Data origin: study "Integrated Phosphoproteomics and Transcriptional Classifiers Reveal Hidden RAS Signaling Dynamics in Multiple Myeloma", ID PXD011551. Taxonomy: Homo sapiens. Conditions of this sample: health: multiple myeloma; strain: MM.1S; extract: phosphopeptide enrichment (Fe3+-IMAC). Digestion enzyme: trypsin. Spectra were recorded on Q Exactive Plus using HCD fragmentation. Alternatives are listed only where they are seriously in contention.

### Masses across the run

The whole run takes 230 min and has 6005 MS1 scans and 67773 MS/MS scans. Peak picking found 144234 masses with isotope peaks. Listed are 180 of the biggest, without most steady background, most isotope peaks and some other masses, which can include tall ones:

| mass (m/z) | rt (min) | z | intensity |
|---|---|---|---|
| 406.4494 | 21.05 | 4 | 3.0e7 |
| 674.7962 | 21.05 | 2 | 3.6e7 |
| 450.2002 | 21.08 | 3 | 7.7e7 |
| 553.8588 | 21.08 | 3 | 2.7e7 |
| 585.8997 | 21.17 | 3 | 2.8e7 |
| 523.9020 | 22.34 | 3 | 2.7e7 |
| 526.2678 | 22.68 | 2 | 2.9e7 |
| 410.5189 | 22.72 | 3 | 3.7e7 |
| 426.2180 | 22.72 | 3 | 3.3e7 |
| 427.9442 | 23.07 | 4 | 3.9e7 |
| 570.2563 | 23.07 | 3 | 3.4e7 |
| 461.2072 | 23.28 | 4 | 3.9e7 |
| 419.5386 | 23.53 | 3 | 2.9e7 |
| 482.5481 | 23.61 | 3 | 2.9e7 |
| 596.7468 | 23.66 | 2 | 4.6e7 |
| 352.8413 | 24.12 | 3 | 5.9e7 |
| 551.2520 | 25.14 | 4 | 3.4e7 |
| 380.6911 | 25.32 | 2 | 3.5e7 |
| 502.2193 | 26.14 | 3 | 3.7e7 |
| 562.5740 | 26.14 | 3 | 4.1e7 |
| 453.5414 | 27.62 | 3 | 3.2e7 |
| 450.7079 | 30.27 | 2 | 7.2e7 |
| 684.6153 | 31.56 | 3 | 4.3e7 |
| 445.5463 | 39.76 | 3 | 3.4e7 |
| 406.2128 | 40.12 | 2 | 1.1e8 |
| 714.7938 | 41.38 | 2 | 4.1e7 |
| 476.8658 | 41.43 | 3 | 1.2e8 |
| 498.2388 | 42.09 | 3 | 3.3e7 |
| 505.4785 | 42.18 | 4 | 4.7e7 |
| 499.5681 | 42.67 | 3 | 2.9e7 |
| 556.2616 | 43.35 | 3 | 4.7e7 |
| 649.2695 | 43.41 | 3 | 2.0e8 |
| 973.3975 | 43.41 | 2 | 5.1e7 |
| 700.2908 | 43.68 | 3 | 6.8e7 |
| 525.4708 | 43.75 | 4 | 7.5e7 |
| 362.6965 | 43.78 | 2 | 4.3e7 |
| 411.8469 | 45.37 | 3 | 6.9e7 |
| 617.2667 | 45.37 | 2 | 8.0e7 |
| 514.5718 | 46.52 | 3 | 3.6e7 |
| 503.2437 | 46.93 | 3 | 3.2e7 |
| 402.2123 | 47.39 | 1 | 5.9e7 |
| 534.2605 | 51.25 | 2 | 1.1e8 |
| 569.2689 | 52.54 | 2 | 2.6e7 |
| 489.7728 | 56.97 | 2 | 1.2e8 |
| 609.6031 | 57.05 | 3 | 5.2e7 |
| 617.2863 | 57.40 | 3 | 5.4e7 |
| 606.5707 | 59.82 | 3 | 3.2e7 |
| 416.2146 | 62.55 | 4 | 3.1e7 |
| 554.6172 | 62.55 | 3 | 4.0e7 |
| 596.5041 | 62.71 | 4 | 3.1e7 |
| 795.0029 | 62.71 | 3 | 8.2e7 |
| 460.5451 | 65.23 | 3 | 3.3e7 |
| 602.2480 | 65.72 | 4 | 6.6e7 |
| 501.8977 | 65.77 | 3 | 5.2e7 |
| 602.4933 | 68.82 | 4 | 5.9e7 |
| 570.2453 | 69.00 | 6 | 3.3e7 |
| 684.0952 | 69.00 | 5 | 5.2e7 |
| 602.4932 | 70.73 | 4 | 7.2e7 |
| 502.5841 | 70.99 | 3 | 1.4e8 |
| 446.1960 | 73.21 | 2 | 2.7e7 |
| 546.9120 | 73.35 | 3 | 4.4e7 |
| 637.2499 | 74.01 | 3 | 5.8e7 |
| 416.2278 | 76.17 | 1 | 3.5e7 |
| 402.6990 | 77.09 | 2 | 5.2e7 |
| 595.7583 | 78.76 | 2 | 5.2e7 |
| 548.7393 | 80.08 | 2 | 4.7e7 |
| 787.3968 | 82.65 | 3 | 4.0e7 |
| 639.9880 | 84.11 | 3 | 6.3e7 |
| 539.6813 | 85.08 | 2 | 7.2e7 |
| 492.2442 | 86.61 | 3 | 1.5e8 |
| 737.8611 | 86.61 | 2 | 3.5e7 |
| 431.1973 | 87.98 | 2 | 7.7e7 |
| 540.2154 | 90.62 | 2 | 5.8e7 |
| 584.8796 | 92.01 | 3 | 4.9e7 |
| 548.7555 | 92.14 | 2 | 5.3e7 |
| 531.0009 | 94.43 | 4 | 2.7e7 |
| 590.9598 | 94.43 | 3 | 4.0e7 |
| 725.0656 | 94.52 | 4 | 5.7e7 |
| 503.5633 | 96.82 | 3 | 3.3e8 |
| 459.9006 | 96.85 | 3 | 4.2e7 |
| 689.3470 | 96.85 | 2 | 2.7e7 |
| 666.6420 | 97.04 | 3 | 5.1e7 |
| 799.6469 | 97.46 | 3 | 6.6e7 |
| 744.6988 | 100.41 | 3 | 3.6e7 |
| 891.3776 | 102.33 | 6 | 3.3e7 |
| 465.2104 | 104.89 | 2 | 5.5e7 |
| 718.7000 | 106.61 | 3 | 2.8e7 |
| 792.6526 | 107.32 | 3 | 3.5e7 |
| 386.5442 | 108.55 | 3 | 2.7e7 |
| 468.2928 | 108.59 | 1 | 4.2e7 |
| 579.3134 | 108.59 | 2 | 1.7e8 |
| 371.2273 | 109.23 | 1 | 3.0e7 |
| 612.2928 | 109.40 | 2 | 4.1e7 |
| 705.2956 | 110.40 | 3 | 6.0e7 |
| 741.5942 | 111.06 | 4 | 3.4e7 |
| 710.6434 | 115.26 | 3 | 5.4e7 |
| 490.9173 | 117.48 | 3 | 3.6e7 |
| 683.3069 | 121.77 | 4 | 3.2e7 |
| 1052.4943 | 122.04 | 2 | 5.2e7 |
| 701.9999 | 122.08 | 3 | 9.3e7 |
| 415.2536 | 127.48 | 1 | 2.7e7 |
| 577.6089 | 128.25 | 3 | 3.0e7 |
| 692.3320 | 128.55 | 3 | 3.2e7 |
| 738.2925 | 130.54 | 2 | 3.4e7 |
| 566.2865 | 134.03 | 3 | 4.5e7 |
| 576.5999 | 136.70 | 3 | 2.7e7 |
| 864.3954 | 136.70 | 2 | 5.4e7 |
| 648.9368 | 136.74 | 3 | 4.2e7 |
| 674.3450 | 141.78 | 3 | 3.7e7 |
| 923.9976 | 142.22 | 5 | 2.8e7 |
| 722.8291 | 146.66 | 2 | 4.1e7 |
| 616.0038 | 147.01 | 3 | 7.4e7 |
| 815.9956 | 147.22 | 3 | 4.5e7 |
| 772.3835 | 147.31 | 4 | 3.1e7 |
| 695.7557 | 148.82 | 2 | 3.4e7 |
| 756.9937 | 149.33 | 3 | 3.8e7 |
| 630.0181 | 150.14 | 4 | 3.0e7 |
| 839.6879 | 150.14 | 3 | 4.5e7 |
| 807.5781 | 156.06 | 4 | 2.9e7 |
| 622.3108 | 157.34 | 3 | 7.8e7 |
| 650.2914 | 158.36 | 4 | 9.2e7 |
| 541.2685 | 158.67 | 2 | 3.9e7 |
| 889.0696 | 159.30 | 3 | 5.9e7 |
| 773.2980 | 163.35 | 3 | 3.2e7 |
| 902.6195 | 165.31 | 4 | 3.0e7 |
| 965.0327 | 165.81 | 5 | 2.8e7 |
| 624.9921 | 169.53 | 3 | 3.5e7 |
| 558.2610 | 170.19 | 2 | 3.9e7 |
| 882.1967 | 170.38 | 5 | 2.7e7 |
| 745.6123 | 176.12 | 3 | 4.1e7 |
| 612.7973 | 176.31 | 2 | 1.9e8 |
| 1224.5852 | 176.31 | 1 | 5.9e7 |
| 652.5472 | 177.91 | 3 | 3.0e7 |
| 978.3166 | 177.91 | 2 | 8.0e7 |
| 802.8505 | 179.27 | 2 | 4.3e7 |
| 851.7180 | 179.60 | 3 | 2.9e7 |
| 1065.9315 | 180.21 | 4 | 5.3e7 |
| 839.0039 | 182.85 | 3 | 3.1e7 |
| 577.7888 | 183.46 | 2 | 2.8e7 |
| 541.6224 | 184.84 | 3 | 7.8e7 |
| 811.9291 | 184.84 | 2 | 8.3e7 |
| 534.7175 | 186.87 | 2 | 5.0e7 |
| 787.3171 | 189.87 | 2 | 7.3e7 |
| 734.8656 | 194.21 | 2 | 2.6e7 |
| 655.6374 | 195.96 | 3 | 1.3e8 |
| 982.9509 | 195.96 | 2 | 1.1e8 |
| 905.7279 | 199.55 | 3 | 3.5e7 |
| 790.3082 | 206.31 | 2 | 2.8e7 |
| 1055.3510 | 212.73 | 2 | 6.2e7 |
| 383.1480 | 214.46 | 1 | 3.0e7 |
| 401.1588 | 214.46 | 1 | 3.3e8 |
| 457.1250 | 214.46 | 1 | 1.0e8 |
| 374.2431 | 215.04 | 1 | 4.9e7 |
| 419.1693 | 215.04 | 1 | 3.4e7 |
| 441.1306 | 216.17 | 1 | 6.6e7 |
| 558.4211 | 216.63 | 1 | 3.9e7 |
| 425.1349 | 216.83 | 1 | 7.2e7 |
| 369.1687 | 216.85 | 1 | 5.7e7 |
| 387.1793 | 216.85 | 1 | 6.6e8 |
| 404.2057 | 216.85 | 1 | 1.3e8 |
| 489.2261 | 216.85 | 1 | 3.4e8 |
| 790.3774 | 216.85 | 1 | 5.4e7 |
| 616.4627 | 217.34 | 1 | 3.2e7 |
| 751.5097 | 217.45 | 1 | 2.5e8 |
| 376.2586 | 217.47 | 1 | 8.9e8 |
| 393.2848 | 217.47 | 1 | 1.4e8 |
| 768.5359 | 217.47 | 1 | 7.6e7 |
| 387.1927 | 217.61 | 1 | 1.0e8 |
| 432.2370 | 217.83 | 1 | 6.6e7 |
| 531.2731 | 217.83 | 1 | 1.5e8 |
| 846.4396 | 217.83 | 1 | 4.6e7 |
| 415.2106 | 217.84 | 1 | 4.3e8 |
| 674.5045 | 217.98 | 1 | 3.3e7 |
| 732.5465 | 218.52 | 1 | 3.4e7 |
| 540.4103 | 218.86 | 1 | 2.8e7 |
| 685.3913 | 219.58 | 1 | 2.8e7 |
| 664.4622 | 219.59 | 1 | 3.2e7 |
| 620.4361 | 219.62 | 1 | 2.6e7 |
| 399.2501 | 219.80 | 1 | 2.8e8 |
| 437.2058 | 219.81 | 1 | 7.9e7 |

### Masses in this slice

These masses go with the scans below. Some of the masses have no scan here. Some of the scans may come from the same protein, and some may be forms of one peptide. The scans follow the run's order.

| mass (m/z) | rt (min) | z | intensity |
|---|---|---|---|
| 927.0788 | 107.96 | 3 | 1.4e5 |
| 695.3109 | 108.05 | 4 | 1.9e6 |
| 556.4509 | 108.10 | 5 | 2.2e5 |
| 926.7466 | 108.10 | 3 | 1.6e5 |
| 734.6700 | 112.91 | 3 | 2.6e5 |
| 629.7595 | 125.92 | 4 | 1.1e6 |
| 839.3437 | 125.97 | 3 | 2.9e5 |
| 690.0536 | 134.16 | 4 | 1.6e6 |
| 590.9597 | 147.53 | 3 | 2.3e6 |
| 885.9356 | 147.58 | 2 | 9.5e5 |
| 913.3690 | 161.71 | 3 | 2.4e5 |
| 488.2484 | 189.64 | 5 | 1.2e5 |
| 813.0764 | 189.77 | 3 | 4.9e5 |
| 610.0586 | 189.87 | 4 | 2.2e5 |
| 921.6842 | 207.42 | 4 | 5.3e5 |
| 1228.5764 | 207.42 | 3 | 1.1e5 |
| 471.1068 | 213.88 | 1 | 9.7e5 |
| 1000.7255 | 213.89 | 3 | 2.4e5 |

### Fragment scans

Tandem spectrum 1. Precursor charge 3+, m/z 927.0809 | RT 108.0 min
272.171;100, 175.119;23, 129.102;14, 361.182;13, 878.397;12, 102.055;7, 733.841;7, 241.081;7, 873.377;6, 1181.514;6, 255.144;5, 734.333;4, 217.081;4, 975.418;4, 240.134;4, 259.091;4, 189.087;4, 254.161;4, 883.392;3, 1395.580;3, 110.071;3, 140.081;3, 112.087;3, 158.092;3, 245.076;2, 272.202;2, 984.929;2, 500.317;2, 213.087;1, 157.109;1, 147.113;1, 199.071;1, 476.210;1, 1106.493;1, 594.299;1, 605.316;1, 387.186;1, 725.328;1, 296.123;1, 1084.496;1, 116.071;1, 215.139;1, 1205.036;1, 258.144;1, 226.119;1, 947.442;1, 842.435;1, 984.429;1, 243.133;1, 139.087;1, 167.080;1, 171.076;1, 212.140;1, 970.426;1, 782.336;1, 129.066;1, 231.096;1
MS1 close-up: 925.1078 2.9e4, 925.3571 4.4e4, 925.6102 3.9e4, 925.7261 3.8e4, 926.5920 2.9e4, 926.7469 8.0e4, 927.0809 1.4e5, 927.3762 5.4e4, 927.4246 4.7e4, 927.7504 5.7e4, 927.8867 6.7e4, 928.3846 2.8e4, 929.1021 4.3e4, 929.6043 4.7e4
Ion assignments:
| m/z | ion |
|---|---|
| 102.055 | imm(E) |
| 110.071 | imm(H) |
| 112.087 | imm(R-NH3) |
| 129.066 | GA internal |
| 157.109 | y1-H2O |
| 158.092 | y1-NH3 |
| 175.119 | y1 |
| 189.087 | a2 |
| 199.071 | b2-H2O |
| 213.087 | DP internal |
| 217.081 | b2 |
| 240.134 | EK-H2O internal |
| 254.161 | y2-H2O |
| 255.144 | y2-NH3 |
| 258.144 | EK internal |
| 272.171 | y2 |
| 387.186 | EKE internal |
| 842.435 | y8 |
| 984.429 | b18-H3PO4++ |
| 984.929 | b18-H3PO4++ iso1 |
| 1181.514 | b11-H3PO4 |
| 1205.036 | b23-H3PO4++ |
Interpretation: SESGTDLREHS(ph)PSESEKEVVGADPR with an M+1 precursor (prob. 40%); else SES(ph)GTDLREHSPSESEKEVVGADPR with an M+1 precursor (prob. 15%); else SESGTDLREHSPSES(ph)EKEVVGADPR with an M+1 precursor (prob. 15%); else SESGTDLREHSPS(ph)ESEKEVVGADPR with an M+1 precursor (prob. 10%)
Too few site-determining ions to place the modification firmly.

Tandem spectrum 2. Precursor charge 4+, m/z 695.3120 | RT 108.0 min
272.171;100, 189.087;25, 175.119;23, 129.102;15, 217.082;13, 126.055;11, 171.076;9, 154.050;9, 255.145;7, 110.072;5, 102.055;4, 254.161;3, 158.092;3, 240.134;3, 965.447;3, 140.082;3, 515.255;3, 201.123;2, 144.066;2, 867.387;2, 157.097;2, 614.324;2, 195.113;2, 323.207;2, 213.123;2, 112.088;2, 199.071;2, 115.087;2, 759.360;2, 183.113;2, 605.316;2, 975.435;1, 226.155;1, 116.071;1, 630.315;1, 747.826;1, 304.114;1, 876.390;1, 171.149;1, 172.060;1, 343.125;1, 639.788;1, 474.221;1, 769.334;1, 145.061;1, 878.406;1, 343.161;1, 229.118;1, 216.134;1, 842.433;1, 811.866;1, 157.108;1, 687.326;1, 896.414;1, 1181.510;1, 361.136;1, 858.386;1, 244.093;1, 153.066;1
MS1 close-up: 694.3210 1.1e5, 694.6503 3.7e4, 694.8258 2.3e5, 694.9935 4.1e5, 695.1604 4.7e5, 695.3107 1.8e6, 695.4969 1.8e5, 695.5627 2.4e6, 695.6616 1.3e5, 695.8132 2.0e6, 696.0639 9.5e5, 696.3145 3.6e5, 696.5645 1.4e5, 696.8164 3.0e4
Ion assignments:
| m/z | ion |
|---|---|
| 102.055 | imm(E) |
| 110.072 | imm(H) |
| 112.088 | imm(R-NH3) |
| 129.102 | VG-CO internal |
| 145.061 | SG internal |
| 157.097 | VG internal |
| 157.108 | y1-H2O |
| 158.092 | y1-NH3 |
| 175.119 | y1 |
| 189.087 | a2 |
| 199.071 | b2-H2O |
| 201.123 | DL-CO internal |
| 217.082 | b2 |
| 229.118 | DL internal |
| 244.093 | GAD internal |
| 254.161 | y2-H2O |
| 255.145 | y2-NH3 |
| 272.171 | y2 |
| 304.114 | b3 |
| 343.125 | b4-H2O |
| 343.161 | VGAD internal |
| 361.136 | b4 |
| 474.221 | ESEK internal |
| 515.255 | y5 |
| 614.324 | y6 |
| 639.788 | b12-H3PO4++ |
| 747.826 | b14-H3PO4++ |
| 842.433 | y8 |
| 975.435 | b9 |
| 1181.510 | b11-H3PO4 |
Interpretation: SESGTDLREHS(ph)PSESEKEVVGADPR (prob. 90%)

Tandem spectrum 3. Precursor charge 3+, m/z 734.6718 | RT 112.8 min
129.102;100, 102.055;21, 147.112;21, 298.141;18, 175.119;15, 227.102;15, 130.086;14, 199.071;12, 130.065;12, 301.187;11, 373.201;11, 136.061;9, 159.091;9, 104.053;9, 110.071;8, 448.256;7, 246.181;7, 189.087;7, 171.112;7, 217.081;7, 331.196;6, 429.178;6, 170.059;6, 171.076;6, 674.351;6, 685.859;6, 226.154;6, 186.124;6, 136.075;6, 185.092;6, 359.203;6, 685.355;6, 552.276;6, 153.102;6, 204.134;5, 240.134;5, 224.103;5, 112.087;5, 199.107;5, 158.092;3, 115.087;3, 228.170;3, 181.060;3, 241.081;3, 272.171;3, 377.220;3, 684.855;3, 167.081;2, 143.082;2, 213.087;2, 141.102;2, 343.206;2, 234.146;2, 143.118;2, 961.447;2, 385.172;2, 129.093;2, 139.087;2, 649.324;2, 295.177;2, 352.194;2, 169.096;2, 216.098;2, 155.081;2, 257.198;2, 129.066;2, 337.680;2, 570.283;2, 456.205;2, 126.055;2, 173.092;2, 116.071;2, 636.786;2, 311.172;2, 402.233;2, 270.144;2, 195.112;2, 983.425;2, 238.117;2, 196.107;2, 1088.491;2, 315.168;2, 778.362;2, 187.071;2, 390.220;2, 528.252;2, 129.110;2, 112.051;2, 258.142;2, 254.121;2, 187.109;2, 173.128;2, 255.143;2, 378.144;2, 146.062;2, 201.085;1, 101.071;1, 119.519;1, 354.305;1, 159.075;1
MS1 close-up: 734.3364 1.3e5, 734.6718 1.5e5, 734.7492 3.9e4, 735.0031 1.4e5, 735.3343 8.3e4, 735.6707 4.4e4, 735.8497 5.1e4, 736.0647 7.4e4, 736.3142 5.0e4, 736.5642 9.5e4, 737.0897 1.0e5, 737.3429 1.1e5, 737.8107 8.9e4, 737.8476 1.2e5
Ion assignments:
| m/z | ion |
|---|---|
| 102.055 | a1 |
| 104.053 | imm(M) |
| 129.102 | y1-H2O |
| 130.086 | y1-NH3 |
| 147.112 | y1 |
| 189.087 | a2 |
| 199.071 | b2-H2O |
| 217.081 | b2 |
| 228.170 | y2-H2O |
| 246.181 | y2 |
| 298.141 | b3-H2O |
| 337.680 | y6++ |
| 377.220 | y3 |
| 429.178 | PEAM internal |
| 448.256 | y4 |
| 570.283 | b6-H2O |
| 636.786 | b12-NH3++ |
| 674.351 | y6 |
| 685.355 | b7 |
Interpretation: ESVKGSPKESMEAS(ph)PEAMVK with an M+1 precursor (prob. 65%); else ESVKGSPKES(ph)MEASPEAMVK with an M+1 precursor (prob. 15%); else ESVKGS(ph)PKESMEASPEAMVK with an M+1 precursor (prob. 10%)
Too few site-determining ions to place the modification firmly.

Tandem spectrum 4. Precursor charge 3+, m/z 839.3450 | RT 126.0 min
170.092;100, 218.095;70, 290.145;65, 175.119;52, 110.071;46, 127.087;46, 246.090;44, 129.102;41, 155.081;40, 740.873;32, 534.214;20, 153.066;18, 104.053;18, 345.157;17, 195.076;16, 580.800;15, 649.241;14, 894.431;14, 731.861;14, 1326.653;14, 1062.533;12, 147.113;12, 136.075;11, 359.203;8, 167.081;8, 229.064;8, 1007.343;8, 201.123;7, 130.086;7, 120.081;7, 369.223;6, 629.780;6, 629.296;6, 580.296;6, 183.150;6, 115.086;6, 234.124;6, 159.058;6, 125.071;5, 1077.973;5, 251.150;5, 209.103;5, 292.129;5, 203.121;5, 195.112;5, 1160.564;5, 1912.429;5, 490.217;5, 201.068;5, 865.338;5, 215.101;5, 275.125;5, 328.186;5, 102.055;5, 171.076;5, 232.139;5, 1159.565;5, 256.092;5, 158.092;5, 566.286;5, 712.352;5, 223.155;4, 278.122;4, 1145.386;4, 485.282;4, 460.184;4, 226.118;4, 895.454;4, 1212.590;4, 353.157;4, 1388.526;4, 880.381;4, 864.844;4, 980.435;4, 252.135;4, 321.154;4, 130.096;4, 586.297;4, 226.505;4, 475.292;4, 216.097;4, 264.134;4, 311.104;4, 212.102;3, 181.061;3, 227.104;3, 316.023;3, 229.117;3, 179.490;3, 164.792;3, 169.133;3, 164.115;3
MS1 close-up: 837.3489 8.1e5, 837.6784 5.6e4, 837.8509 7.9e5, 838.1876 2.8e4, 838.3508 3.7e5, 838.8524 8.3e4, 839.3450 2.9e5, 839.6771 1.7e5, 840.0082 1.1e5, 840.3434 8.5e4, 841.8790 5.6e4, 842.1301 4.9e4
Ion assignments:
| m/z | ion |
|---|---|
| 102.055 | imm(E) |
| 104.053 | imm(M) |
| 110.071 | imm(H) |
| 158.092 | y1-NH3 |
| 175.119 | y1 |
| 218.095 | a2 |
| 229.064 | b2-NH3 |
| 246.090 | b2 |
| 290.145 | y2 |
| 328.186 | VDL internal |
| 345.157 | b3 |
| 353.157 | NTH internal |
| 460.184 | b4 |
| 490.217 | NTHH internal |
| 534.214 | y4 |
| 649.241 | y5 |
Interpretation: NMVDLVNTHHLHS(ph)SSDDEDDR (prob. 50%); else NMVDLVNTHHLHSS(ph)SDDEDDR (prob. 20%); else NMVDLVNTHHLHSSS(ph)DDEDDR (prob. 15%)
Too few site-determining ions to place the modification firmly.

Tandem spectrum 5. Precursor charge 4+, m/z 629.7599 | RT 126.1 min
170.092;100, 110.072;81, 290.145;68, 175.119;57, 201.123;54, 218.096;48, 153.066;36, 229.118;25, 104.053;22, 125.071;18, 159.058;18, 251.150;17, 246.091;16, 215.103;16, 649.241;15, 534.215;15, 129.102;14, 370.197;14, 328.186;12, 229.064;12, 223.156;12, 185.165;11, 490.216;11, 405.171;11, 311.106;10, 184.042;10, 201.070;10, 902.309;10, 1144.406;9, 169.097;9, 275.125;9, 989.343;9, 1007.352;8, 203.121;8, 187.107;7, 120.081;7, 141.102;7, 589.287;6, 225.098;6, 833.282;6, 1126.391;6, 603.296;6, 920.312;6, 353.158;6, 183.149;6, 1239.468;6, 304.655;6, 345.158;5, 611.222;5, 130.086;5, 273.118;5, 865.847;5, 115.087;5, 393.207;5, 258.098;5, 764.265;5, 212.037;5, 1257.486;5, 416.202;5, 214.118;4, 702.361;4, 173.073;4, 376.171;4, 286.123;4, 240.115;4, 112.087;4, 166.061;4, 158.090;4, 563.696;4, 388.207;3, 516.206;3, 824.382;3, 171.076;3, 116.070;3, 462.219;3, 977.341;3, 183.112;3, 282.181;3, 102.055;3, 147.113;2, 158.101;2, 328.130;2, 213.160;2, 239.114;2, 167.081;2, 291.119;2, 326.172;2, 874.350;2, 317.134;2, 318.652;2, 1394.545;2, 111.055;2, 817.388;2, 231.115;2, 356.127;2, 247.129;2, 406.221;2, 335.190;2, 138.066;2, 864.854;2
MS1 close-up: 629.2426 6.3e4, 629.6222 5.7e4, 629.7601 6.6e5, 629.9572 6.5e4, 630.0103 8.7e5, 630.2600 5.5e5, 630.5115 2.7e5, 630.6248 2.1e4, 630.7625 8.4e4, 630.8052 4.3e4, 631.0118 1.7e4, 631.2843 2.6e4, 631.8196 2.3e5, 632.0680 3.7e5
Ion assignments:
| m/z | ion |
|---|---|
| 102.055 | imm(E) |
| 104.053 | imm(M) |
| 110.072 | imm(H) |
| 112.087 | imm(R-NH3) |
| 158.090 | y1-NH3 |
| 175.119 | y1 |
| 218.096 | a2 |
| 229.064 | b2-NH3 |
| 246.091 | b2 |
| 273.118 | y2-NH3 |
| 290.145 | y2 |
| 328.130 | b3-NH3 |
| 328.186 | VDL internal |
| 345.158 | b3 |
| 353.158 | NTH internal |
| 376.171 | THH internal |
| 388.207 | HHL internal |
| 405.171 | y3 |
| 490.216 | NTHH internal |
| 516.206 | y4-H2O |
| 534.215 | y4 |
| 649.241 | y5 |
| 764.265 | y6 |
| 833.282 | y7-H3PO4 |
| 920.312 | y8-H3PO4 |
| 1007.352 | y9-H3PO4 |
| 1144.406 | y10-H3PO4 |
| 1257.486 | y11-H3PO4 |
| 1394.545 | y12-H3PO4 |
Interpretation: NMVDLVNTHHLHSSS(ph)DDEDDR (prob. 70%); else NMVDLVNTHHLHSS(ph)SDDEDDR (prob. 20%); else NMVDLVNTHHLHS(ph)SSDDEDDR (prob. 10%)
Too few site-determining ions to place the modification firmly.

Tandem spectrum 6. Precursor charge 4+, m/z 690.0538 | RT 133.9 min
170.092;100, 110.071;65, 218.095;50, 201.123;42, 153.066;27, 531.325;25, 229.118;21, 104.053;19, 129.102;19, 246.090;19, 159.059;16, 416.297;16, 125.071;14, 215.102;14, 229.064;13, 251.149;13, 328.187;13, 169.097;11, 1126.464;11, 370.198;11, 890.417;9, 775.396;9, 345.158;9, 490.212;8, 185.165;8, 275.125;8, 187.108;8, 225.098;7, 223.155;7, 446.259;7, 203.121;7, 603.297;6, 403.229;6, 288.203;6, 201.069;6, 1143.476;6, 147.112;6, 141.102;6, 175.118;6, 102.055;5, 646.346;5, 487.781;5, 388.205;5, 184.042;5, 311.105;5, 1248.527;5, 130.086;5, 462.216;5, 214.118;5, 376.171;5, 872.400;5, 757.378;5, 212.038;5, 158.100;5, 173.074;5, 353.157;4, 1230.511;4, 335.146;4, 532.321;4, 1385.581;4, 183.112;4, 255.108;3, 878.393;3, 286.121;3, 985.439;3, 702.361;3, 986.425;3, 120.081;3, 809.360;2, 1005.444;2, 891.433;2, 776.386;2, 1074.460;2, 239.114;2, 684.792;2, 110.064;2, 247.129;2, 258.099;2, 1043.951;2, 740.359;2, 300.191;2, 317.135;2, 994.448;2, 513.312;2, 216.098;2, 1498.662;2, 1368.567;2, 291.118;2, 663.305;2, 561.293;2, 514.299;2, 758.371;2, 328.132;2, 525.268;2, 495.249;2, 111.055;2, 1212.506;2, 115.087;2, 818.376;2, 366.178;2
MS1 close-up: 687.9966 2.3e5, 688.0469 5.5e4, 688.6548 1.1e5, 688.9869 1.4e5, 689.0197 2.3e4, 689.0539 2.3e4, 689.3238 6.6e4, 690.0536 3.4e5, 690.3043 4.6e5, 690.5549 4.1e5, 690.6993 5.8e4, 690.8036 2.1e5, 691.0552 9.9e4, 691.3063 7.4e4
Ion assignments:
| m/z | ion |
|---|---|
| 102.055 | imm(E) |
| 104.053 | imm(M) |
| 110.071 | imm(H) |
| 129.102 | y1-H2O |
| 130.086 | y1-NH3 |
| 147.112 | y1 |
| 218.095 | a2 |
| 229.064 | b2-NH3 |
| 246.090 | b2 |
| 328.132 | b3-NH3 |
| 328.187 | VDL internal |
| 335.146 | NTH-H2O internal |
| 345.158 | b3 |
| 353.157 | NTH internal |
| 376.171 | THH internal |
| 388.205 | y6++ |
| 416.297 | y3 |
| 490.212 | NTHH internal |
| 513.312 | y4-H2O |
| 514.299 | y4-NH3 |
| 525.268 | HHLH internal |
| 531.325 | y4 |
| 646.346 | y5 |
| 757.378 | y6-H2O |
| 758.371 | y6-NH3 |
| 775.396 | y6 |
| 818.376 | y14-H3PO4++ |
| 872.400 | y7-H2O |
| 890.417 | y7 |
| 986.425 | y16++ |
| 994.448 | y17-H3PO4++ |
| 1005.444 | y8 |
| 1074.460 | y9-H3PO4 |
| 1248.527 | y11-H3PO4 |
| 1385.581 | y12-H3PO4 |
| 1498.662 | y13-H3PO4 |
Interpretation: NMVDLVNTHHLHSSS(ph)DDEDDRLK (prob. 40%); else NMVDLVNTHHLHS(ph)SSDDEDDRLK (prob. 30%); else NMVDLVNTHHLHSS(ph)SDDEDDRLK (prob. 25%)
Too few site-determining ions to place the modification firmly.

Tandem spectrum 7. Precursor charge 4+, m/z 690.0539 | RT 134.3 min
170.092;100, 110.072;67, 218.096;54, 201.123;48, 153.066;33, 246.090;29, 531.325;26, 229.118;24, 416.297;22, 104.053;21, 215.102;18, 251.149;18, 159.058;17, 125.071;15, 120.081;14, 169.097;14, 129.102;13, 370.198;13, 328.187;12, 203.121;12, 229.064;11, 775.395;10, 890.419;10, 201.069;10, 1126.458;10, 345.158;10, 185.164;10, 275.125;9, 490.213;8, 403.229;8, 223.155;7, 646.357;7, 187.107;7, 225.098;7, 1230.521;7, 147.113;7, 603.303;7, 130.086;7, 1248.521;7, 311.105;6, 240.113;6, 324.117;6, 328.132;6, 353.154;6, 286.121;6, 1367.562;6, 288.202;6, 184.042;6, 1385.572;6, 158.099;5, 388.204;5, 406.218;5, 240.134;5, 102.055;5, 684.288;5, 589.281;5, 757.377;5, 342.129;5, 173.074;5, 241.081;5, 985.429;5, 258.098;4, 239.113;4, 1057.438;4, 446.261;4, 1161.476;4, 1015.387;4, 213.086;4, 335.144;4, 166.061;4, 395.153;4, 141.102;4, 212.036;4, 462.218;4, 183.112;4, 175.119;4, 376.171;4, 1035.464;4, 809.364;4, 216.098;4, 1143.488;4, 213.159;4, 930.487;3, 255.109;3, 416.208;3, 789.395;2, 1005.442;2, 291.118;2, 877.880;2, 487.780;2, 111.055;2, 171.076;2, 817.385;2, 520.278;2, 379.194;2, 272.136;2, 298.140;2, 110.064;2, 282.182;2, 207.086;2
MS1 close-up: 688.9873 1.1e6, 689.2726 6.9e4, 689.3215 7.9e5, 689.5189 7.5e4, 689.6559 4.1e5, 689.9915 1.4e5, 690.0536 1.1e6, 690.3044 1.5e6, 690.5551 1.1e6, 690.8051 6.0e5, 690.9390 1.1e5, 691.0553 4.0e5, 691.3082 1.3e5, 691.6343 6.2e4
Ion assignments:
| m/z | ion |
|---|---|
| 102.055 | imm(E) |
| 104.053 | imm(M) |
| 110.072 | imm(H) |
| 129.102 | y1-H2O |
| 130.086 | y1-NH3 |
| 147.113 | y1 |
| 218.096 | a2 |
| 229.064 | b2-NH3 |
| 246.090 | b2 |
| 328.132 | b3-NH3 |
| 328.187 | VDL internal |
| 335.144 | NTH-H2O internal |
| 345.158 | b3 |
| 353.154 | NTH internal |
| 376.171 | THH internal |
| 379.194 | y6-H2O++ |
| 388.204 | y6++ |
| 416.297 | y3 |
| 490.213 | NTHH internal |
| 531.325 | y4 |
| 646.357 | y5 |
| 757.377 | y6-H2O |
| 775.395 | y6 |
| 890.419 | y7 |
| 1005.442 | y8 |
| 1248.521 | y11-H3PO4 |
Interpretation: NMVDLVNTHHLHS(ph)SSDDEDDRLK (prob. 45%); else NMVDLVNTHHLHSSS(ph)DDEDDRLK (prob. 25%); else NMVDLVNTHHLHSS(ph)SDDEDDRLK (prob. 25%)
Too few site-determining ions to place the modification firmly.

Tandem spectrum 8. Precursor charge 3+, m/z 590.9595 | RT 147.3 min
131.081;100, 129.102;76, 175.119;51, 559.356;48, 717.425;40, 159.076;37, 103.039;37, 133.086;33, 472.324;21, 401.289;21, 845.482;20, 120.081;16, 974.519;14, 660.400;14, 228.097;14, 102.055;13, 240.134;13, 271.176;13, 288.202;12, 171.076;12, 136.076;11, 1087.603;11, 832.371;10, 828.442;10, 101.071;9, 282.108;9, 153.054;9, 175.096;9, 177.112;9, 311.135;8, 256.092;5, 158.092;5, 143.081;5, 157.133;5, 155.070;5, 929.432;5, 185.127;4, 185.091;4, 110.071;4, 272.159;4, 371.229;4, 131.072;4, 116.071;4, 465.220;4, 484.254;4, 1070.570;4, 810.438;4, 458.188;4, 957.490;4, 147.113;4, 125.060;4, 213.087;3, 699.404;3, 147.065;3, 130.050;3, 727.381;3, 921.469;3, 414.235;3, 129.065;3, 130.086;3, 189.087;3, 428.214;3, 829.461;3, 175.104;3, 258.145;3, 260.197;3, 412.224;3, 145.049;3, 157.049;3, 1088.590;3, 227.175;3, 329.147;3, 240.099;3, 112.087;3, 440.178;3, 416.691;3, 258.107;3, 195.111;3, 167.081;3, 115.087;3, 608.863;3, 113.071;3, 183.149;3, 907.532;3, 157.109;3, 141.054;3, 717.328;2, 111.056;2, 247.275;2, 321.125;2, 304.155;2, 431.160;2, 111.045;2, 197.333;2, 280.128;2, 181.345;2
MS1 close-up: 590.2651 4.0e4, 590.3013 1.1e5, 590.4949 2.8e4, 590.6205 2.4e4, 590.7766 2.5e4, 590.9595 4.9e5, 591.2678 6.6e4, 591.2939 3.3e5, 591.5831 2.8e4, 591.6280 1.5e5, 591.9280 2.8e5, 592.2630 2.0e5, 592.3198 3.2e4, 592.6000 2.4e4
Ion assignments:
| m/z | ion |
|---|---|
| 101.071 | imm(Q) |
| 102.055 | imm(E) |
| 112.087 | imm(R-NH3) |
| 131.081 | a2 |
| 157.109 | y1-H2O |
| 157.133 | AL-CO internal |
| 158.092 | y1-NH3 |
| 159.076 | b2 |
| 171.076 | TS-H2O internal |
| 175.119 | y1 |
| 185.127 | AL internal |
| 189.087 | TS internal |
| 227.175 | LI internal |
| 228.097 | b3-H3PO4 |
| 240.099 | EQ-H2O internal |
| 240.134 | EK-H2O internal |
| 258.107 | EQ internal |
| 258.145 | EK internal |
| 271.176 | y2-NH3 |
| 272.159 | SAL internal |
| 288.202 | y2 |
| 329.147 | b4-H3PO4 |
| 371.229 | EKL internal |
| 401.289 | y3 |
| 414.235 | y8-H2O++ |
| 428.214 | LEQG internal |
| 458.188 | b5-H3PO4 |
| 472.324 | y4 |
| 559.356 | y5 |
| 660.400 | y6 |
| 699.404 | y7-H2O |
| 717.425 | y7 |
| 845.482 | y8 |
| 957.490 | y9-NH3 |
| 974.519 | y9 |
| 1070.570 | y10-NH3 |
| 1087.603 | y10 |
Interpretation: SAS(ph)TEKLEQGTSALIR (prob. 70%); else SAST(ph)EKLEQGTSALIR (prob. 25%)
Too few site-determining ions to place the modification firmly.

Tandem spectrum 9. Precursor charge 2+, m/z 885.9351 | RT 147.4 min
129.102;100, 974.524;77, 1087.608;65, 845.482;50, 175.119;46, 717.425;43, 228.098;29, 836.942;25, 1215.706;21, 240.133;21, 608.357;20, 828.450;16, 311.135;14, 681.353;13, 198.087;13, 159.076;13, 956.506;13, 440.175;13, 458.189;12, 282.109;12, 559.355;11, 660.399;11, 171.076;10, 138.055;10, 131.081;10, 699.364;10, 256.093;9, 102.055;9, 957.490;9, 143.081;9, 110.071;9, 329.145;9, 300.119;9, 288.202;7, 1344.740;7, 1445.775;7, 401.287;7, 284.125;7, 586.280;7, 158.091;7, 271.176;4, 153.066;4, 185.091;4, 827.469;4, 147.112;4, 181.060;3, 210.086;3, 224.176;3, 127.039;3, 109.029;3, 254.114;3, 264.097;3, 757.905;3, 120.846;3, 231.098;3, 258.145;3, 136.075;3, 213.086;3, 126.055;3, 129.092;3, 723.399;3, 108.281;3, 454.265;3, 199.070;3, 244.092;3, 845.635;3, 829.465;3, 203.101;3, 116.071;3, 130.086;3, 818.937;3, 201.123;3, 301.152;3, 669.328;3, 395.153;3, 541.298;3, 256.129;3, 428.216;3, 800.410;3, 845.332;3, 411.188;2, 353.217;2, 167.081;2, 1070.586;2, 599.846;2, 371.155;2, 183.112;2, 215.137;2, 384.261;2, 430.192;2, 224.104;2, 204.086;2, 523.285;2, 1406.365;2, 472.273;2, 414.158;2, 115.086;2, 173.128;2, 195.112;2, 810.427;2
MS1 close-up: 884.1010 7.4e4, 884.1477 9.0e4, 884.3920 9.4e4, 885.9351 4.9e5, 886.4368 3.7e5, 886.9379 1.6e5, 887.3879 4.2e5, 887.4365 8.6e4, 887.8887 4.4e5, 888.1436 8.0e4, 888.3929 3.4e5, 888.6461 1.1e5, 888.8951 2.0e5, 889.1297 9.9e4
Ion assignments:
| m/z | ion |
|---|---|
| 102.055 | imm(E) |
| 131.081 | a2 |
| 158.091 | y1-NH3 |
| 159.076 | b2 |
| 175.119 | y1 |
| 203.101 | TE-CO internal |
| 213.086 | TE-H2O internal |
| 228.098 | b3-H3PO4 |
| 231.098 | TE internal |
| 240.133 | EK-H2O internal |
| 258.145 | EK internal |
| 271.176 | y2-NH3 |
| 288.202 | y2 |
| 329.145 | b4-H3PO4 |
| 384.261 | y3-NH3 |
| 401.287 | y3 |
| 428.216 | LEQG internal |
| 458.189 | b5-H3PO4 |
| 472.273 | TEKL internal |
| 559.355 | y5 |
| 586.280 | b6-H3PO4 |
| 599.846 | y11-NH3++ |
| 608.357 | y11++ |
| 660.399 | y6 |
| 699.364 | b7-H3PO4 |
| 717.425 | y7 |
| 723.399 | y13++ |
| 757.905 | y14-H3PO4++ |
| 827.469 | y8-H2O |
| 828.450 | y8-NH3 |
| 836.942 | parent-H3PO4++ |
| 845.482 | y8 |
| 956.506 | y9-H2O |
| 957.490 | y9-NH3 |
| 974.524 | y9 |
| 1070.586 | y10-NH3 |
| 1087.608 | y10 |
| 1215.706 | y11 |
| 1344.740 | y12 |
Interpretation: SAS(ph)TEKLEQGTSALIR (prob. 98%)

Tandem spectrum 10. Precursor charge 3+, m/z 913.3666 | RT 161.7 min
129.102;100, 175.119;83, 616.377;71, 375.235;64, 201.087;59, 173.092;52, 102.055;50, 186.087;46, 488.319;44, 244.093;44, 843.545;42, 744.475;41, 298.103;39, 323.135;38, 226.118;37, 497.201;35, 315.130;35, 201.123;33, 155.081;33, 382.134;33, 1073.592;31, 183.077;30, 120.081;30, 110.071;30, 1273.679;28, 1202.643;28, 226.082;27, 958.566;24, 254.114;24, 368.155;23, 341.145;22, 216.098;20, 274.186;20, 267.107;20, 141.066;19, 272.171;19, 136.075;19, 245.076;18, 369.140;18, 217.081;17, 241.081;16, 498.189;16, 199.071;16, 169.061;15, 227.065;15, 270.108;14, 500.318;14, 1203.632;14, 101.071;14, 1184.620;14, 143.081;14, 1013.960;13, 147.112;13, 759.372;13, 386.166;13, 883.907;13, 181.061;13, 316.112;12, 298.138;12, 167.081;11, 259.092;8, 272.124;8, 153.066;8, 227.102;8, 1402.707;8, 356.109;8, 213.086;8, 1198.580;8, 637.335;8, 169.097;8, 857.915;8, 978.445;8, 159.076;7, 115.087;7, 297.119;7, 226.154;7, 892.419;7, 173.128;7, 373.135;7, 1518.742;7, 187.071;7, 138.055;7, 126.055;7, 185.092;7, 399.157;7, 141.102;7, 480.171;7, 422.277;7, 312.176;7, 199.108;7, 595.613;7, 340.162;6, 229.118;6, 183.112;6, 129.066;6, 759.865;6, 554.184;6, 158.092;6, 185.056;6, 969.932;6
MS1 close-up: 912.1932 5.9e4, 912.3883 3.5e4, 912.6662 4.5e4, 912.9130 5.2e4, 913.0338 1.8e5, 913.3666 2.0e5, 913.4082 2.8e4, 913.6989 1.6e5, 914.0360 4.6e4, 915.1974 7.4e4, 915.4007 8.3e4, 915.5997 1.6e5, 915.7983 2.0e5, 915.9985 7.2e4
Ion assignments:
| m/z | ion |
|---|---|
| 101.071 | imm(Q) |
| 102.055 | a1 |
| 115.087 | AA-CO internal |
| 129.066 | AG internal |
| 143.081 | AA internal |
| 158.092 | y1-NH3 |
| 173.092 | a2 |
| 173.128 | TV-CO internal |
| 175.119 | y1 |
| 183.077 | b2-H2O |
| 183.112 | TV-H2O internal |
| 186.087 | AN internal |
| 201.087 | b2 |
| 201.123 | TV internal |
| 216.098 | NE-CO internal |
| 217.081 | DE-CO internal |
| 226.082 | NE-H2O internal |
| 227.065 | DE-H2O internal |
| 244.093 | NE internal |
| 245.076 | DE internal |
| 254.114 | b3-H2O |
| 272.124 | b3 |
| 274.186 | y2 |
| 297.119 | ANE-H2O internal |
| 298.103 | DEA-H2O internal |
| 315.130 | ANE internal |
| 316.112 | DEA internal |
| 368.155 | b4-H2O |
| 369.140 | b4-NH3 |
| 373.135 | QDE internal |
| 375.235 | y3 |
| 386.166 | b4 |
| 422.277 | y7++ |
| 488.319 | y4 |
| 497.201 | b5-H2O |
| 498.189 | b5-NH3 |
| 616.377 | y5 |
| 637.335 | y11++ |
| 744.475 | y6 |
| 759.372 | y13++ |
| 843.545 | y7 |
| 857.915 | y15-H3PO4++ |
| 958.566 | y8 |
| 1073.592 | y9 |
| 1184.620 | y10-H2O |
| 1202.643 | y10 |
| 1273.679 | y11 |
| 1402.707 | y12 |
Interpretation: EAANEAGDS(ph)S(ph)QDEAEDDVKQITVR with an M+1 precursor (prob. 98%)

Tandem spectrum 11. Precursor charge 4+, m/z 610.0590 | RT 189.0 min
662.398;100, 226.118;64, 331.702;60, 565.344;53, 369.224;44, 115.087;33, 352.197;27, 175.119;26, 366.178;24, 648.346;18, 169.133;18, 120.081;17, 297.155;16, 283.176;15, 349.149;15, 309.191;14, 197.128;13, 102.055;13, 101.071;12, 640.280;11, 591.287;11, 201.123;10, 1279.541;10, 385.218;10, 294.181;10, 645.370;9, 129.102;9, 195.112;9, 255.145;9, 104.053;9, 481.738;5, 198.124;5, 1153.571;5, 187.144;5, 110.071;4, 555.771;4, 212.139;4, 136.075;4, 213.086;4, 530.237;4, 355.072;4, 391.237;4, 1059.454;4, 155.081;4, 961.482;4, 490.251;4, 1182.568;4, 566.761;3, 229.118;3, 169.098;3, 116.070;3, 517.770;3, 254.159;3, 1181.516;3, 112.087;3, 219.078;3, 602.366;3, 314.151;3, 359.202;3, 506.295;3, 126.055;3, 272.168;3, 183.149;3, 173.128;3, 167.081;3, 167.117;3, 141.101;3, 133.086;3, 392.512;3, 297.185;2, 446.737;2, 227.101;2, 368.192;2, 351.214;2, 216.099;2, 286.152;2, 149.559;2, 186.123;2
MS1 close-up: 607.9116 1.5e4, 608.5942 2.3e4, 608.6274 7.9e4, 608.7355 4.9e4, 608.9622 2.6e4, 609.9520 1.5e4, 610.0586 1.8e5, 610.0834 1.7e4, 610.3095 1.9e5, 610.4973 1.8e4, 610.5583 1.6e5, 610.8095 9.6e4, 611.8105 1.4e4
Ion assignments:
| m/z | ion |
|---|---|
| 101.071 | imm(Q) |
| 102.055 | imm(E) |
| 104.053 | imm(M) |
| 112.087 | imm(R-NH3) |
| 120.081 | imm(F) |
| 141.101 | AP-CO internal |
| 167.117 | PP-CO internal |
| 169.098 | AP internal |
| 169.133 | PV-CO internal |
| 175.119 | y1 |
| 195.112 | PP internal |
| 197.128 | PV internal |
| 198.124 | PQ-CO internal |
| 201.123 | a2 |
| 219.078 | SM internal |
| 226.118 | PQ internal |
| 229.118 | b2 |
| 254.159 | y2-H2O |
| 255.145 | y2-NH3 |
| 272.168 | y2 |
| 283.176 | y5++ |
| 286.152 | ER internal |
| 294.181 | PPV internal |
| 297.155 | APQ internal |
| 331.702 | y6++ |
| 351.214 | y3-H2O |
| 352.197 | y3-NH3 |
| 368.192 | b3-NH3 |
| 369.224 | y3 |
| 385.218 | b3 |
| 446.737 | b8-H3PO4++ |
| 490.251 | b9-H3PO4++ |
| 530.237 | b9-H2O++ |
| 555.771 | b10-H3PO4++ |
| 565.344 | y5 |
| 591.287 | b11-H3PO4++ |
| 640.280 | b11++ |
| 645.370 | y6-NH3 |
| 648.346 | b6-H3PO4 |
| 662.398 | y6 |
| 1059.454 | b9-H2O |
| 1279.541 | b11 |
Interpretation: VERPPS(ph)PFSMAPQASLPPVPPR (prob. 98%)

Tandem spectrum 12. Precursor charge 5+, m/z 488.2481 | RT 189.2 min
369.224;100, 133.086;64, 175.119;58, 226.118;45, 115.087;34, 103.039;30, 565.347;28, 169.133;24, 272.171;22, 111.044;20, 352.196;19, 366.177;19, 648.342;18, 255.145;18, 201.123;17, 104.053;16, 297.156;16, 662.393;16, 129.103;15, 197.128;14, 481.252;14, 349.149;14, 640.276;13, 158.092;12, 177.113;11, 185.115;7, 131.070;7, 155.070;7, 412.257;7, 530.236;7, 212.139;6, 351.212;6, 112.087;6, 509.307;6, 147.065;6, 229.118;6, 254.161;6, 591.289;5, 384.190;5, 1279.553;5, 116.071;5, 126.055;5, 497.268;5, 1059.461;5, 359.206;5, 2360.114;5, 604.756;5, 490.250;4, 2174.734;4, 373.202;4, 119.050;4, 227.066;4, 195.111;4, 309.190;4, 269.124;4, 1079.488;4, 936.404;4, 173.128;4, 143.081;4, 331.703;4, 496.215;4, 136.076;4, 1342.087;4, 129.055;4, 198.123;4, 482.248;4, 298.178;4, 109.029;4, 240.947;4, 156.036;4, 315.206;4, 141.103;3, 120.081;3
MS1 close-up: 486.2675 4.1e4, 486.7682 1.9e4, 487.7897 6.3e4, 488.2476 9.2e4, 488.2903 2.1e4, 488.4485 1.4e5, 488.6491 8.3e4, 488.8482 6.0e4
The same neutral mass as scan 11, at another charge and at about the same time. The peaks in common include scan 11's b11, b11++, y1, y2, y3, y5, y6 and y6++.
Ion assignments:
| m/z | ion |
|---|---|
| 104.053 | imm(M) |
| 112.087 | imm(R-NH3) |
| 120.081 | imm(F) |
| 158.092 | y1-NH3 |
| 169.133 | PV-CO internal |
| 175.119 | y1 |
| 185.115 | y3++ |
| 195.111 | PP internal |
| 197.128 | PV internal |
| 198.123 | PQ-CO internal |
| 201.123 | a2 |
| 226.118 | PQ internal |
| 229.118 | b2 |
| 254.161 | y2-H2O |
| 255.145 | y2-NH3 |
| 272.171 | y2 |
| 297.156 | APQ internal |
| 298.178 | SLP internal |
| 331.703 | y6++ |
| 351.212 | y3-H2O |
| 352.196 | y3-NH3 |
| 369.224 | y3 |
| 373.202 | b7-H3PO4++ |
| 384.190 | PQAS internal |
| 490.250 | b9-H3PO4++ |
| 497.268 | PQASL internal |
| 530.236 | b9-H2O++ |
| 565.347 | y5 |
| 591.289 | b11-H3PO4++ |
| 604.756 | b10++ |
| 640.276 | b11++ |
| 648.342 | b6-H3PO4 |
| 662.393 | y6 |
| 1059.461 | b9-H2O |
| 1279.553 | b11 |
Interpretation: VERPPS(ph)PFSMAPQASLPPVPPR (prob. 99%)

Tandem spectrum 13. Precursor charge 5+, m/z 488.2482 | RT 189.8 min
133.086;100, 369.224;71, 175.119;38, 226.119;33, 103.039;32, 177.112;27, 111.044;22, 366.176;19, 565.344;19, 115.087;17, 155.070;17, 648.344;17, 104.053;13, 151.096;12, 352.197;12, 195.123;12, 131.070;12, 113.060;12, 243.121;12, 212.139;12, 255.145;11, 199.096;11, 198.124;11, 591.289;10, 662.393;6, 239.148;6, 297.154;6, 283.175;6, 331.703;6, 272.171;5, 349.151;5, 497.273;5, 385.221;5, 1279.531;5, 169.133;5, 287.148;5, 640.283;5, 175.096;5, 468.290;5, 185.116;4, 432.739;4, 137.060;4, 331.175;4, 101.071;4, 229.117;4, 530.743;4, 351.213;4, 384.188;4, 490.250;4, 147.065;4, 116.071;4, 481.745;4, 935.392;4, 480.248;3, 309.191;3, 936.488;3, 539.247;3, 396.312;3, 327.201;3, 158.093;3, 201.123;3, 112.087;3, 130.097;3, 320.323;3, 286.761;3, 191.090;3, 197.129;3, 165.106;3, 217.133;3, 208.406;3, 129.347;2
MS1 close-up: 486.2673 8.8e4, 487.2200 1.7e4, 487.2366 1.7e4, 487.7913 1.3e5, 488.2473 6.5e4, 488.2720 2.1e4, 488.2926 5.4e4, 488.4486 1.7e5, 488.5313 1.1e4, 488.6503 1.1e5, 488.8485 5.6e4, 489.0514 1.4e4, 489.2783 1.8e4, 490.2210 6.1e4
The same precursor as scan 12. Shared peaks include that scan's b11++, y1, y2, y3, y3++, y5, y6 and y6++.
Ion assignments:
| m/z | ion |
|---|---|
| 101.071 | imm(Q) |
| 104.053 | imm(M) |
| 112.087 | imm(R-NH3) |
| 158.093 | y1-NH3 |
| 175.119 | y1 |
| 185.116 | y3++ |
| 201.123 | a2 |
| 229.117 | b2 |
| 255.145 | y2-NH3 |
| 272.171 | y2 |
| 283.175 | y5++ |
| 297.154 | APQ internal |
| 331.703 | y6++ |
| 351.213 | y3-H2O |
| 352.197 | y3-NH3 |
| 369.224 | y3 |
| 384.188 | PQAS internal |
| 385.221 | b3 |
| 468.290 | y4 |
| 490.250 | b9-H3PO4++ |
| 497.273 | PQASL internal |
| 539.247 | b9++ |
| 565.344 | y5 |
| 591.289 | b11-H3PO4++ |
| 640.283 | b11++ |
| 648.344 | b6-H3PO4 |
| 662.393 | y6 |
| 936.488 | b18-H3PO4++ |
| 1279.531 | b11 |
Interpretation: VERPPS(ph)PFSMAPQASLPPVPPR (prob. 80%); else VERPPSPFS(ph)MAPQASLPPVPPR (prob. 15%)
Too few site-determining ions to place the modification firmly.

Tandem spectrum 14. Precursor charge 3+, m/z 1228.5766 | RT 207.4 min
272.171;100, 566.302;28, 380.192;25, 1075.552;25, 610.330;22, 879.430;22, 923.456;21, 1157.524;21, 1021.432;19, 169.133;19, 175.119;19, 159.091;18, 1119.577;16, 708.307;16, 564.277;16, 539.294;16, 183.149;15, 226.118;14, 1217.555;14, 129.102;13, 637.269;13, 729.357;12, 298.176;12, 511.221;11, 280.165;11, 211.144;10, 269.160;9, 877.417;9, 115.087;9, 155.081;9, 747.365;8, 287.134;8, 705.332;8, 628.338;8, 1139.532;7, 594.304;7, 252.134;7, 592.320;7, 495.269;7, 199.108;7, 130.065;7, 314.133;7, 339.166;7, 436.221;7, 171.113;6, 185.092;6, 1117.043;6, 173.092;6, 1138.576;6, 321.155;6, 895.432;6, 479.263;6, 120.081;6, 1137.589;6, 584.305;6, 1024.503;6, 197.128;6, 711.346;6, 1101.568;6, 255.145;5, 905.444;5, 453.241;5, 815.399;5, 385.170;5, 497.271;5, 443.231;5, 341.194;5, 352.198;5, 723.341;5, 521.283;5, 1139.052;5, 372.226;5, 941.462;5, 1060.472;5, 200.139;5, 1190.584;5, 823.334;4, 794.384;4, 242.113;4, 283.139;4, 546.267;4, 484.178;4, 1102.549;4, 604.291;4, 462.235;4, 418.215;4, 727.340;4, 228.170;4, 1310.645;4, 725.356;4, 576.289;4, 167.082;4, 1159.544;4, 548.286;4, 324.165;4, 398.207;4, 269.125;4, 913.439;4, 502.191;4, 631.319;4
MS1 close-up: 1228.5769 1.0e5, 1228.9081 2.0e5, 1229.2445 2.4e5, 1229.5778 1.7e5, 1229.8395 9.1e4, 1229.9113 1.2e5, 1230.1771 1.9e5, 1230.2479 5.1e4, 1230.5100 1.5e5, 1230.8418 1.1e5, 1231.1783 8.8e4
Ion assignments:
| m/z | ion |
|---|---|
| 120.081 | imm(F) |
| 155.081 | PG internal |
| 159.091 | imm(W) |
| 167.082 | PS-H2O internal |
| 169.133 | PV-CO internal |
| 171.113 | TP-CO internal |
| 173.092 | AT internal |
| 175.119 | y1 |
| 183.149 | PL-CO internal |
| 185.092 | PS internal |
| 197.128 | PV internal |
| 199.108 | TP internal |
| 211.144 | PL internal |
| 226.118 | PQ internal |
| 242.113 | SPG internal |
| 252.134 | PGP internal |
| 255.145 | y2-NH3 |
| 269.125 | b4-H2O |
| 272.171 | y2 |
| 280.165 | PLS-H2O internal |
| 283.139 | GPQ internal |
| 287.134 | b4 |
| 298.176 | PLS internal |
| 314.133 | PTD internal |
| 339.166 | PSPG internal |
| 341.194 | y3-H3PO4 |
| 380.192 | PGPQ internal |
| 385.170 | PTDA internal |
| 436.221 | PSPGP internal |
| 462.235 | y9-H3PO4++ |
| 479.263 | b6-H2O |
| 497.271 | b6 |
| 511.221 | y9++ |
| 539.294 | y5-H3PO4 |
| 564.277 | PSPGPQ internal |
| 584.305 | b7 |
| 610.330 | y6-H3PO4 |
| 637.269 | y5 |
| 708.307 | y6 |
| 725.356 | y7-H3PO4 |
| 729.357 | b8-H2O |
| 747.365 | b8 |
| 823.334 | y7 |
| 913.439 | b10-H2O |
| 923.456 | y9-H3PO4 |
| 1021.432 | y9 |
| 1119.577 | y11-H3PO4 |
| 1217.555 | y11 |
| 1310.645 | b14 |
Interpretation: GGATPLSYPSPGPQPPGPSWTATFDPVPTDAPTS(ph)PR (prob. 90%)

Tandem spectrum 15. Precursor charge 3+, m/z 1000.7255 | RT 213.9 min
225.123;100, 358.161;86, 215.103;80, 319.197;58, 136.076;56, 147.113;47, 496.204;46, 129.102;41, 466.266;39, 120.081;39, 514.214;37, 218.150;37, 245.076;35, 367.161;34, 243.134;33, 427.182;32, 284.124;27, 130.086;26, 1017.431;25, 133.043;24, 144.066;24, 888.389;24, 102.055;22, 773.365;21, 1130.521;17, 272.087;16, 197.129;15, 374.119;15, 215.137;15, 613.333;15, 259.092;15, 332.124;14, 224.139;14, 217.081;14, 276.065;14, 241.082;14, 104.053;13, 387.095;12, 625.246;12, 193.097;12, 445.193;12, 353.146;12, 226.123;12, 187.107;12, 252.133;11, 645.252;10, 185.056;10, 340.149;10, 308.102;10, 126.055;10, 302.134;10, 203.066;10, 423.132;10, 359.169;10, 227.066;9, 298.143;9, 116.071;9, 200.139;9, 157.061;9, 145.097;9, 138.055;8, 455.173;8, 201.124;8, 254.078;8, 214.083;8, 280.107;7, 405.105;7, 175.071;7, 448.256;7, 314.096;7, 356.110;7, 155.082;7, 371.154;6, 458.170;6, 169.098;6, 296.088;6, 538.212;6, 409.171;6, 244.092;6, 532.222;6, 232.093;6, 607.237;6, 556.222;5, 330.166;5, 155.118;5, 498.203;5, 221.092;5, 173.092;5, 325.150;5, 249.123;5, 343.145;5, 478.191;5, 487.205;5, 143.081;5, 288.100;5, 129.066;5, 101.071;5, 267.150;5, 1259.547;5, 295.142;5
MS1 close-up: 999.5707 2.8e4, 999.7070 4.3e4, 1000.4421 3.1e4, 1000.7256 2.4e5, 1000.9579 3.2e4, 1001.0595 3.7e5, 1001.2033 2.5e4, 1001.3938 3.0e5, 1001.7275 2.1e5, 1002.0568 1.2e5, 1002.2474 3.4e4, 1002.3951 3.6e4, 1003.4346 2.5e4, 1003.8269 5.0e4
Ion assignments:
| m/z | ion |
|---|---|
| 102.055 | imm(E) |
| 104.053 | imm(M) |
| 116.071 | a1 |
| 120.081 | imm(F) |
| 129.102 | y1-H2O |
| 130.086 | y1-NH3 |
| 133.043 | imm(C(cam)) |
| 136.076 | imm(Y) |
| 144.066 | b1 |
| 145.097 | TA-CO internal |
| 147.113 | y1 |
| 155.082 | TA-H2O internal |
| 157.061 | SS-H2O internal |
| 173.092 | TA internal |
| 175.071 | SS internal |
| 185.056 | DS-H2O internal |
| 187.107 | VD-CO internal |
| 193.097 | GY-CO internal |
| 200.139 | y2-H2O |
| 201.124 | y2-NH3 |
| 203.066 | DS internal |
| 214.083 | SSG-H2O internal |
| 215.103 | VD internal |
| 215.137 | a2 |
| 217.081 | DE-CO internal |
| 218.150 | y2 |
| 221.092 | GY internal |
| 225.123 | b2-H2O |
| 227.066 | DE-H2O internal |
| 232.093 | SSG internal |
| 241.082 | EE-H2O internal |
| 243.134 | b2 |
| 245.076 | DE internal |
| 249.123 | FT internal |
| 259.092 | EE internal |
| 267.150 | FF-CO internal |
| 276.065 | DC(cam) internal |
| 284.124 | VDS-H2O internal |
| 295.142 | FF internal |
| 302.134 | VDS internal |
| 319.197 | y3 |
| 330.166 | a3 |
| 340.149 | b3-H2O |
| 356.110 | DEE-H2O internal |
| 358.161 | b3 |
| 374.119 | DEE internal |
| 387.095 | EDC(cam)-H2O internal |
| 405.105 | EDC(cam) internal |
| 423.132 | DC(cam)F internal |
| 427.182 | b4-H2O |
| 445.193 | b4 |
| 448.256 | y4-H2O |
| 455.173 | C(cam)FF internal |
| 466.266 | y4 |
| 487.205 | LDEE internal |
| 514.214 | b5-H2O |
| 532.222 | b5 |
| 556.222 | C(cam)FFT internal |
| 613.333 | y5 |
| 645.252 | b6-H2O |
| 773.365 | y6 |
| 888.389 | y7 |
| 1017.431 | y8 |
| 1130.521 | y9 |
Interpretation: (ac)-TVDSSMSSGYC(cam)S(ph)LDEELEDC(cam)FFTAK (prob. 45%); else (ac)-TVDSSMSS(ph)GYC(cam)SLDEELEDC(cam)FFTAK (prob. 25%); else (ac)-TVDSSMS(ph)SGYC(cam)SLDEELEDC(cam)FFTAK (prob. 20%)
Too few site-determining ions to place the modification firmly.

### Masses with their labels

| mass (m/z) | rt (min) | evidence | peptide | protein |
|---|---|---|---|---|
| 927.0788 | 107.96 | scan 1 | SESGTDLREHS(ph)PSESEKEVVGADPR with an M+1 precursor (only a guess) | NFX1, if the peptide is right |
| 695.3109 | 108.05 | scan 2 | SESGTDLREHS(ph)PSESEKEVVGADPR | NFX1 |
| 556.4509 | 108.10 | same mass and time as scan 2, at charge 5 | SESGTDLREHS(ph)PSESEKEVVGADPR | NFX1 |
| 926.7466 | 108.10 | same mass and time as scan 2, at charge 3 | SESGTDLREHS(ph)PSESEKEVVGADPR | NFX1 |
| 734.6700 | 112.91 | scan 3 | ESVKGSPKESMEAS(ph)PEAMVK with an M+1 precursor (site uncertain) | MAP7D3 |
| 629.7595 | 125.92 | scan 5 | NMVDLVNTHHLHSSS(ph)DDEDDR (site uncertain) | PPP6R1 |
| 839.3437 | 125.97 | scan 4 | NMVDLVNTHHLHS(ph)SSDDEDDR (site uncertain) | PPP6R1 |
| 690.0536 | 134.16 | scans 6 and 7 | NMVDLVNTHHLHS(ph)SSDDEDDRLK (site uncertain) | PPP6R1 |
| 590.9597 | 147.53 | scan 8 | SAS(ph)TEKLEQGTSALIR (site uncertain) | MAP7D3 |
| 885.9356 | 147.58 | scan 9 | SAS(ph)TEKLEQGTSALIR | MAP7D3 |
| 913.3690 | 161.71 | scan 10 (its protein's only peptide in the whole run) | EAANEAGDS(ph)S(ph)QDEAEDDVKQITVR with an M+1 precursor | POLR3E (rests on one peptide) |
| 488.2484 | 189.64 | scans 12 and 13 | VERPPS(ph)PFSMAPQASLPPVPPR | CBL |
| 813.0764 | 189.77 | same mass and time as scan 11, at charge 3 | VERPPS(ph)PFSMAPQASLPPVPPR | CBL |
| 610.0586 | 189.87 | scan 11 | VERPPS(ph)PFSMAPQASLPPVPPR | CBL |
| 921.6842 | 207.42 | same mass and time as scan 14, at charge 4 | GGATPLSYPSPGPQPPGPSWTATFDPVPTDAPTS(ph)PR | PPP6R1 |
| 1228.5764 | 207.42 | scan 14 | GGATPLSYPSPGPQPPGPSWTATFDPVPTDAPTS(ph)PR | PPP6R1 |
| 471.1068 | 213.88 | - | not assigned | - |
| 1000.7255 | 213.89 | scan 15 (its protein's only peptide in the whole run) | (ac)-TVDSSMSSGYC(cam)S(ph)LDEELEDC(cam)FFTAK (site uncertain) | RASSF5 (rests on one peptide) |

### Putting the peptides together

- Scans 3, 8 and 9: 2 peptides of MAP7 domain-containing protein 3 (MAP7D3, Q8IWC1). These scans cover residues 183-198 and 428-447 of its 876 residues.
- Scans 4, 5, 6, 7 and 14: 3 peptides of Serine/threonine-protein phosphatase 6 regulatory subunit 1 (PPP6R1, Q9UPN7). These scans cover residues 517-539 and 693-728 of its 881 residues.